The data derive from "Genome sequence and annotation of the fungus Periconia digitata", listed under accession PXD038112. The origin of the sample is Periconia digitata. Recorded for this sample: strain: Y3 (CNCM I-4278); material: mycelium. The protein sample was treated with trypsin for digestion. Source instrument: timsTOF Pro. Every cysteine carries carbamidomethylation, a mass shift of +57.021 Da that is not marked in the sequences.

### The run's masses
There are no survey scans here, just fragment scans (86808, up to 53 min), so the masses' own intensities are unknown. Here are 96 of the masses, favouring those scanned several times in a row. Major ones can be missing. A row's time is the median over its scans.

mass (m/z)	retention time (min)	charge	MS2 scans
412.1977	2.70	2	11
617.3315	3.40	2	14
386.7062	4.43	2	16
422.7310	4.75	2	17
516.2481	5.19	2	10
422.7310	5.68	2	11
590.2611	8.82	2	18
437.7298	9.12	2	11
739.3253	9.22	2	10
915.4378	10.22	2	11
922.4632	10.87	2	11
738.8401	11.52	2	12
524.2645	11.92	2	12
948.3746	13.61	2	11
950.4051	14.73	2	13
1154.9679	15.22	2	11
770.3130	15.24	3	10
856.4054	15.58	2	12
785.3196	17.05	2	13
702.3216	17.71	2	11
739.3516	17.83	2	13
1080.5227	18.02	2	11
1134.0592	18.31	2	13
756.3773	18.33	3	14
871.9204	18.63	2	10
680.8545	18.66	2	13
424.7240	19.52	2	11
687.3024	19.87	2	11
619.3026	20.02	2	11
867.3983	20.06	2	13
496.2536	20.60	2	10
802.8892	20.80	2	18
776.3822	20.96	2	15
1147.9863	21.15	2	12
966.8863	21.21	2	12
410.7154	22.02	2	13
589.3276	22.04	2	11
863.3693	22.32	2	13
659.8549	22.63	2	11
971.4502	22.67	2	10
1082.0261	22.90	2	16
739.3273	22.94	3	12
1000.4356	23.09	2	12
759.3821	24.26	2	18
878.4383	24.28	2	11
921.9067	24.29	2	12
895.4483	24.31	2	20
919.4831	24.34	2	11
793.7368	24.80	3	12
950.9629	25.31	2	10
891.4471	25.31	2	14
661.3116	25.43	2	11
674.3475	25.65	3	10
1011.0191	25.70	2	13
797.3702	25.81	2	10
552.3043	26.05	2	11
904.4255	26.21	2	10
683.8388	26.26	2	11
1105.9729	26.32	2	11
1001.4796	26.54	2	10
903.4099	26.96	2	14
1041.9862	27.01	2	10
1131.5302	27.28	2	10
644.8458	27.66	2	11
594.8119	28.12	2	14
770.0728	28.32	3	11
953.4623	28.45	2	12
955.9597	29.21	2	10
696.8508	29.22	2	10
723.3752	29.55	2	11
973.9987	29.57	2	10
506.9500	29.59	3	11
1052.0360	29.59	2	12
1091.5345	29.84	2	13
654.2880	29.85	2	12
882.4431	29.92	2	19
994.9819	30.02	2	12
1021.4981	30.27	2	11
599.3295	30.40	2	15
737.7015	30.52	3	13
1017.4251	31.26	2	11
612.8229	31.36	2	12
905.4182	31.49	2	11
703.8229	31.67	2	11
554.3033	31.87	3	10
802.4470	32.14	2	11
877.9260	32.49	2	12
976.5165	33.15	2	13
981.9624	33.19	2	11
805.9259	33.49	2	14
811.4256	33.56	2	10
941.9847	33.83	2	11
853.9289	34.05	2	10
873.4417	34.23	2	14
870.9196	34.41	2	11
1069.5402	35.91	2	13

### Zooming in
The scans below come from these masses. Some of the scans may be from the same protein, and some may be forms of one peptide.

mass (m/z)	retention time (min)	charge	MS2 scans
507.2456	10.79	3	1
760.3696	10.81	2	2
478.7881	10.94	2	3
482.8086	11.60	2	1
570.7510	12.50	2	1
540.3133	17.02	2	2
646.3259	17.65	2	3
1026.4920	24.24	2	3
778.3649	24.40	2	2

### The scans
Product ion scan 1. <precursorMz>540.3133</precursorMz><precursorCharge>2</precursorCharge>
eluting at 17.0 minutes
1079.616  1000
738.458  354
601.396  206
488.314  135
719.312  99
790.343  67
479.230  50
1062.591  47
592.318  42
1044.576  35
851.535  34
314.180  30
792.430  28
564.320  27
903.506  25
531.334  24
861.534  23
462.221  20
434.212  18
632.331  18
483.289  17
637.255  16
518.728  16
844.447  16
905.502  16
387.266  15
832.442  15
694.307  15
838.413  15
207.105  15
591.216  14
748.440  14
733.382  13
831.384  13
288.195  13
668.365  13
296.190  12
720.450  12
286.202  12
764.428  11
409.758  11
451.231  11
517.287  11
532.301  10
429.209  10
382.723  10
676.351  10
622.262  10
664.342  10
Sequences that fit: {"GGNLHLTVIR": 0.99}
Source protein: Large ribosomal subunit protein mL49 (PDIGIT_LOCUS11628, A0A9W4UMP2)
Peaks accounted for: 288.20 y2; 387.27 y3; 479.23 b5; 483.29 y8^2; 488.31 y4; 564.32 a6; 592.32 b6; 601.40 y5; 720.45 y6-18; 738.46 y6; 764.43 a8; 792.43 b8; 851.54 y7; 905.50 b9; 1079.62 parent

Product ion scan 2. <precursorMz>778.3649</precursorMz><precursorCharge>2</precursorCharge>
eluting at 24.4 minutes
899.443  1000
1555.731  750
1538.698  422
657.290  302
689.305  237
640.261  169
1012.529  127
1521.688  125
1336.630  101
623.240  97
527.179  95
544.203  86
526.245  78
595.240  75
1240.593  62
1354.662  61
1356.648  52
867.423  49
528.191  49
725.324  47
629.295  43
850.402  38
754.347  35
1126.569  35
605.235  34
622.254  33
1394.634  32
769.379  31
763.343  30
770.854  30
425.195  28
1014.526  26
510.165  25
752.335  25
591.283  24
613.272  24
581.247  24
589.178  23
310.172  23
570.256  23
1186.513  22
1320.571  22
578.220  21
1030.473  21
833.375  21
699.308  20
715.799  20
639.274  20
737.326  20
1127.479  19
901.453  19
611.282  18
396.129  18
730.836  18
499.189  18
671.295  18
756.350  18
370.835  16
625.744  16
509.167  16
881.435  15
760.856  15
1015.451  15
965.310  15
Sequences that fit: {"SNNNNLPIYTDYK": 0.99}
Source protein: Large ribosomal subunit protein mL49 (PDIGIT_LOCUS11628, A0A9W4UMP2)
Peaks accounted for: 310.17 y2; 425.20 y3; 526.25 y4; 527.18 b5-17; 544.20 b5; 629.30 a6; 639.27 b6-18; 640.26 b6-17; 657.29 b6; 671.30 y5-18; 689.31 y5; 737.33 b7-17; 754.35 b7; 850.40 b8-17; 867.42 b8; 881.44 y7-18; 899.44 y7; 1012.53 y8; 1030.47 b9; 1126.57 y9; 1240.59 y10; 1336.63 y11-18; 1354.66 y11; 1555.73 parent

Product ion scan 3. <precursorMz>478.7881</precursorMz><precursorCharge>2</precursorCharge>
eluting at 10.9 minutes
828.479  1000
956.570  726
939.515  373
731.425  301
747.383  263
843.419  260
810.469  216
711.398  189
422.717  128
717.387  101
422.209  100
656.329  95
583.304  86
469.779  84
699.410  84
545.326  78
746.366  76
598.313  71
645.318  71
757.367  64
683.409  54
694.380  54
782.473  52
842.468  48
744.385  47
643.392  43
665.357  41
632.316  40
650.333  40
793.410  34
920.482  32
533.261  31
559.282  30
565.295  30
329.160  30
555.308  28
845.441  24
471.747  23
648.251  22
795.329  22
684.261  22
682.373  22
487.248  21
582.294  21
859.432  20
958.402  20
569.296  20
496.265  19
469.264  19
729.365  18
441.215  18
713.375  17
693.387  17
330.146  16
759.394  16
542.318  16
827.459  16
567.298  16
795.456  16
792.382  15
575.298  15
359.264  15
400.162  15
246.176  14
Sequences that fit: {"KPSVGELVK": 0.85, "anything else": 0.15}
Source protein: Large ribosomal subunit protein mL49 (PDIGIT_LOCUS11628, A0A9W4UMP2)
Peaks accounted for: 246.18 y2; 359.26 y3; 469.78 parent-18^2; 545.33 y5; 583.30 internal PSVGEL; 598.31 b6; 683.41 a7; 693.39 b7-18; 694.38 b7-17; 711.40 b7; 731.43 y7; 782.47 a8; 810.47 b8; 828.48 y8; 956.57 parent

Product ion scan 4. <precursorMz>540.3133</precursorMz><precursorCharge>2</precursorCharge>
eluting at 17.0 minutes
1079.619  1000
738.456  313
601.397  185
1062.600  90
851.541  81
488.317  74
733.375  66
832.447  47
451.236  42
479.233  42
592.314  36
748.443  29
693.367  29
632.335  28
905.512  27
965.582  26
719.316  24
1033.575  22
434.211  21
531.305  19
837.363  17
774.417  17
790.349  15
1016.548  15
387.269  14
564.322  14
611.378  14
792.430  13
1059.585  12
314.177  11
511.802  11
The same precursor as scan 1 and at about the same time. Recurring here: scan 1's b6, b8, b9, y3, y4, y5, y6 and y7.
Sequences that fit: {"GGNLHLTVIR": 0.99}
Source protein: Large ribosomal subunit protein mL49 (PDIGIT_LOCUS11628, A0A9W4UMP2)
Peaks accounted for: 387.27 y3; 451.24 a5; 479.23 b5; 488.32 y4; 511.80 y9^2; 531.31 parent-18^2; 564.32 a6; 592.31 b6; 601.40 y5; 693.37 b7; 738.46 y6; 774.42 b8-18; 792.43 b8; 851.54 y7; 905.51 b9; 965.58 y8; 1079.62 parent

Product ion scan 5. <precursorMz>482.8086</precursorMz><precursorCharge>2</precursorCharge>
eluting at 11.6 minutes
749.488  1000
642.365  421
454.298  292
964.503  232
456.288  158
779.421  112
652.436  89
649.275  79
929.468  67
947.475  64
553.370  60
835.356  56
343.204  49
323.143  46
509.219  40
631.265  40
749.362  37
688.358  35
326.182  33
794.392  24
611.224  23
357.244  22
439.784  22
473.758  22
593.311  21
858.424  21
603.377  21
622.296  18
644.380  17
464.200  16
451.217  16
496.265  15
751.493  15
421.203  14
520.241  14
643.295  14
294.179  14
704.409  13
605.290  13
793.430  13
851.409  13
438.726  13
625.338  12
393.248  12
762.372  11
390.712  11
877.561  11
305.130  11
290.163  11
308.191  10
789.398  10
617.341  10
Sequences that fit: {"SKPVVPPLK": 0.99}
Source protein: Large ribosomal subunit protein mL49 (PDIGIT_LOCUS11628, A0A9W4UMP2)
Peaks accounted for: 294.18 internal VPP; 357.24 y3; 393.25 internal PVVP; 454.30 y4; 553.37 y5; 652.44 y6; 749.49 y7

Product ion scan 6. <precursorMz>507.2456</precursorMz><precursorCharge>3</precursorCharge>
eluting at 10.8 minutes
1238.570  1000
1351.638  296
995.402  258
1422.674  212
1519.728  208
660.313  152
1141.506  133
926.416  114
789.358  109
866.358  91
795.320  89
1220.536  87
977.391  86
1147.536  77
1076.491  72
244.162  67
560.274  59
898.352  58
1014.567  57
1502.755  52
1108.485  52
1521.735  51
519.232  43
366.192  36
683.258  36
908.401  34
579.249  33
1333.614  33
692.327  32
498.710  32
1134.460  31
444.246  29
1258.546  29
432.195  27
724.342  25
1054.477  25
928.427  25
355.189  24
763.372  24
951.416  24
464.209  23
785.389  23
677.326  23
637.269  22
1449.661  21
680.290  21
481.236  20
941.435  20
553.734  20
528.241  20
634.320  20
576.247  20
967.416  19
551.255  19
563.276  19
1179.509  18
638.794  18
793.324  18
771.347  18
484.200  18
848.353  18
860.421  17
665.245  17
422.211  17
Sequences that fit: {"PALPSQHETDAEPK": 0.99}
Source protein: Large ribosomal subunit protein mL49 (PDIGIT_LOCUS11628, A0A9W4UMP2)
Peaks accounted for: 244.16 y2; 355.19 y3-18; 366.19 b7^2; 444.25 y4; 481.24 b9^2; 519.23 y9-17^2; 579.25 internal PSQHE; 638.79 b12^2; 660.31 y6; 771.35 y7-18; 789.36 y7; 860.42 b8; 908.40 y8-18; 926.42 y8; 1054.48 y9; 1076.49 b10; 1141.51 y10; 1147.54 b11; 1220.54 y11-18; 1238.57 y11; 1258.55 b12-18; 1333.61 y12-18; 1351.64 y12; 1422.67 y13; 1519.73 parent

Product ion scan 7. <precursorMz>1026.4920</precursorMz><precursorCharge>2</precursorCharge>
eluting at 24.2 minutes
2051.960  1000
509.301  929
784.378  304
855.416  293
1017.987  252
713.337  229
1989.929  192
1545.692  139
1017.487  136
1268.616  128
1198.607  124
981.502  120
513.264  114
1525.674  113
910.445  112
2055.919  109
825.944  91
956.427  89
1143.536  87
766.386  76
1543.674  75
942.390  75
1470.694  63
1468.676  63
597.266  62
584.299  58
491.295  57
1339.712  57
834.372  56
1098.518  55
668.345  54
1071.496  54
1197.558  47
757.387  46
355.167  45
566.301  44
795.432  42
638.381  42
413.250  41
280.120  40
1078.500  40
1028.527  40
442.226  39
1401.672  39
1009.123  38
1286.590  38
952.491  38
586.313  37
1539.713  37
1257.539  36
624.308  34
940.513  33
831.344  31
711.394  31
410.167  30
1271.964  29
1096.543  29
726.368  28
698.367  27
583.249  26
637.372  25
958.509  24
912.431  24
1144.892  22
Sequences that fit: {"AADLAAAEAATDADSAQPPAPK": 0.99}
Source protein: Large ribosomal subunit protein mL49 (PDIGIT_LOCUS11628, A0A9W4UMP2)
Peaks accounted for: 442.23 b5; 509.30 y5; 513.26 b6; 566.30 b7-18; 584.30 b7; 637.37 y6; 713.34 b8; 766.39 b9-18; 784.38 b9; 795.43 y8; 855.42 b10; 910.45 y9; 981.50 y10; 1017.49 parent-18^2; 1017.99 parent-17^2; 1071.50 b12; 1078.50 y11-18; 1096.54 y11; 1197.56 y12; 1257.54 b14; 1268.62 y13; 1468.68 y15; 1525.67 b17-18; 1539.71 y16; 1543.67 b17; 2051.96 parent

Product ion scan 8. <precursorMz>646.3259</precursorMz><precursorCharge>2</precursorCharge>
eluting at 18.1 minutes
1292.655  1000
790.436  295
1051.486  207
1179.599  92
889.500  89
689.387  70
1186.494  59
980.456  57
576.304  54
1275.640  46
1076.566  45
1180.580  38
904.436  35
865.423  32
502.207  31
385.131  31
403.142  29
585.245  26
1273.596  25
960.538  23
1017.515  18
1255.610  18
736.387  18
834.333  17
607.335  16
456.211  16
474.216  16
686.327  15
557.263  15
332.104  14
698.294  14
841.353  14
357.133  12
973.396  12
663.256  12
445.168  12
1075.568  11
Sequences that fit: {"ESDAVTINSVTR": 0.99}
Source protein: Large ribosomal subunit protein mL49 (PDIGIT_LOCUS11628, A0A9W4UMP2)
Peaks accounted for: 332.10 b3; 385.13 b4-18; 403.14 b4; 474.22 a5; 502.21 b5; 576.30 y5; 585.25 b6-18; 689.39 y6; 790.44 y7; 889.50 y8; 960.54 y9; 1075.57 y10
Likely also present: LKADEEFAIEK/2 at m/z 646.84, with 607.34 y5; 686.33 b6; 865.42 y7; 904.44 b8; 1017.52 b9; 1051.49 y9

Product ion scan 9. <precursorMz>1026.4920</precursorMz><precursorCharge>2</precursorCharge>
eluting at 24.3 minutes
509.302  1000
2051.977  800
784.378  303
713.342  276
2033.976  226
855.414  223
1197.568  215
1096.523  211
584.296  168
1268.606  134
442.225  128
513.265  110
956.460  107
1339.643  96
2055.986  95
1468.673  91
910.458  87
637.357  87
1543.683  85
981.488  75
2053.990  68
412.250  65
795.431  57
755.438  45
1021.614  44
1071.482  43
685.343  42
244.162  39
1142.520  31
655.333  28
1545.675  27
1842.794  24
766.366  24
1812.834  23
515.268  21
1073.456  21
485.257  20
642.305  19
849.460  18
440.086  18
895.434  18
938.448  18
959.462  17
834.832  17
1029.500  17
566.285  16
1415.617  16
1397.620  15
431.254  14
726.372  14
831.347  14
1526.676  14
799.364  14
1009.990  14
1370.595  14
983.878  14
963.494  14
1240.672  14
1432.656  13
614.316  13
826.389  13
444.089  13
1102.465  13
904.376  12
Same precursor as scan 7 and at about the same time. The peaks in common include scan 7's y6, y8, y9, y10, y11, y12, y13 and y15.
Sequences that fit: {"AADLAAAEAATDADSAQPPAPK": 0.99}
Source protein: Large ribosomal subunit protein mL49 (PDIGIT_LOCUS11628, A0A9W4UMP2)
Peaks accounted for: 244.16 y2; 412.25 y4; 442.23 b5; 509.30 y5; 513.27 b6; 566.29 b7-18; 584.30 b7; 637.36 y6; 685.34 a8; 713.34 b8; 766.37 b9-18; 784.38 b9; 795.43 y8; 855.41 b10; 910.46 y9; 938.45 b11-18; 956.46 b11; 963.49 y10-18; 981.49 y10; 1071.48 b12; 1096.52 y11; 1142.52 b13; 1197.57 y12; 1268.61 y13; 1339.64 y14; 1397.62 b16-18; 1415.62 b16; 1468.67 y15; 1526.68 b17-17; 1543.68 b17; 2051.98 parent

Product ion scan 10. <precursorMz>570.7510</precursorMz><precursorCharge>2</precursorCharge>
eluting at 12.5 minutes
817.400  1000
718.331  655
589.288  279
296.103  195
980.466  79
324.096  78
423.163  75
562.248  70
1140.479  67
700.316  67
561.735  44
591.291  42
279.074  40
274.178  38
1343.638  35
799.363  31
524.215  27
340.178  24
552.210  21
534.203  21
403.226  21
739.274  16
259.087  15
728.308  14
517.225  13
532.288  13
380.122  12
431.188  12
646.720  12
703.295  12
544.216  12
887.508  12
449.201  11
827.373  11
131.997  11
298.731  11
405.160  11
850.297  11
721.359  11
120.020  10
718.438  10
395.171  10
Sequences that fit: {"CYVEGEEVR": 0.99}
Source protein: Pyridoxamine 5'-phosphate oxidase N-terminal domain-containing protein (PDIGIT_LOCUS8906, A0A9W4UH28)
Peaks accounted for: 296.10 a2; 324.10 b2; 395.17 a3; 403.23 y3; 405.16 b3-18; 423.16 b3; 449.20 internal YVEG; 524.22 a4; 534.20 b4-18; 552.21 b4; 561.74 parent-18^2; 562.25 parent-17^2; 589.29 y5; 700.32 y6-18; 718.33 y6; 817.40 y7; 980.47 y8

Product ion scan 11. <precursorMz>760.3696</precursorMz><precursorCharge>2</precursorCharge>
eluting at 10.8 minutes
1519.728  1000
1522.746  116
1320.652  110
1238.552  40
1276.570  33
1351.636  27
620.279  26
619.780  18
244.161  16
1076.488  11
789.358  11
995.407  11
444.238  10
The same neutral mass as scan 6, at another charge and at about the same time. Recurring here: that scan's b10, y2, y4, y7, y11 and y12.
Sequences that fit: {"PALPSQHETDAEPK": 0.90}
Source protein: Large ribosomal subunit protein mL49 (PDIGIT_LOCUS11628, A0A9W4UMP2)
Peaks accounted for: 244.16 y2; 444.24 y4; 619.78 y11^2; 620.28 y11^2 iso1; 789.36 y7; 1076.49 b10; 1238.55 y11; 1276.57 b12; 1351.64 y12; 1519.73 parent

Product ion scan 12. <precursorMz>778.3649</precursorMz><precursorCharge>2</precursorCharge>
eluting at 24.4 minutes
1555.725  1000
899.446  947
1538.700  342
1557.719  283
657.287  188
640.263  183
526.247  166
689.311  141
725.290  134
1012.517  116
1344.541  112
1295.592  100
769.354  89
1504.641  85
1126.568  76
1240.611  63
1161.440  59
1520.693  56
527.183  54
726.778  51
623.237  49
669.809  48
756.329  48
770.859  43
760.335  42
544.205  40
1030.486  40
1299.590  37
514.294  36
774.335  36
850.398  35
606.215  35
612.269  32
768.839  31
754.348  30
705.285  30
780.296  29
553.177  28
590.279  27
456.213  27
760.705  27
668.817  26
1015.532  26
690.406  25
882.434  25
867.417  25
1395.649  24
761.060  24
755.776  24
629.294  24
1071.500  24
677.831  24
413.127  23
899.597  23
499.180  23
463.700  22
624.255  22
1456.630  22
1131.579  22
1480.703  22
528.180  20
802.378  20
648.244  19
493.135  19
The same precursor as scan 2 and at about the same time. Recurring here: that scan's b8, b9, y4, y5, y7, y8, y9 and y10.
Sequences that fit: {"SNNNNLPIYTDYK": 0.99}
Source protein: Large ribosomal subunit protein mL49 (PDIGIT_LOCUS11628, A0A9W4UMP2)
Peaks accounted for: 456.21 internal NNNL; 526.25 y4; 527.18 b5-17; 544.21 b5; 590.28 internal PIYTD; 629.29 a6; 640.26 b6-17; 657.29 b6; 668.82 y11-18^2; 677.83 y11^2; 689.31 y5; 754.35 b7; 769.35 parent-18^2; 802.38 y6; 850.40 b8-17; 867.42 b8; 899.45 y7; 1012.52 y8; 1030.49 b9; 1126.57 y9; 1240.61 y10; 1555.73 parent

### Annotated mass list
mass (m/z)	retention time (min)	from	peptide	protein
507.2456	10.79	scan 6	PALPSQHETDAEPK	Large ribosomal subunit protein mL49 (A0A9W4UMP2)
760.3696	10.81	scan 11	PALPSQHETDAEPK	Large ribosomal subunit protein mL49 (A0A9W4UMP2)
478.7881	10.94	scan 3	KPSVGELVK	Large ribosomal subunit protein mL49 (A0A9W4UMP2)
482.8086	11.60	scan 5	SKPVVPPLK	Large ribosomal subunit protein mL49 (A0A9W4UMP2)
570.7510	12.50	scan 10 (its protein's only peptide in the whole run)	CYVEGEEVR	Pyridoxamine 5'-phosphate oxidase N-terminal domain-containing protein (A0A9W4UH28) (rests on one peptide)
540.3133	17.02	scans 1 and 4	GGNLHLTVIR	Large ribosomal subunit protein mL49 (A0A9W4UMP2)
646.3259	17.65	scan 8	ESDAVTINSVTR	Large ribosomal subunit protein mL49 (A0A9W4UMP2)
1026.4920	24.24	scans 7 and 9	AADLAAAEAATDADSAQPPAPK	Large ribosomal subunit protein mL49 (A0A9W4UMP2)
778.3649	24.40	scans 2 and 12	SNNNNLPIYTDYK	Large ribosomal subunit protein mL49 (A0A9W4UMP2)

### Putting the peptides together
- Scans 1, 2, 3, 4, 5, 6, 7, 8, 9, 11 and 12: 7 peptides of Large ribosomal subunit protein mL49 (PDIGIT_LOCUS11628, A0A9W4UMP2). These scans cover residues 61-96, 102-110, 126-134, 140-152, 154-163 and 183-194 of its 215 residues.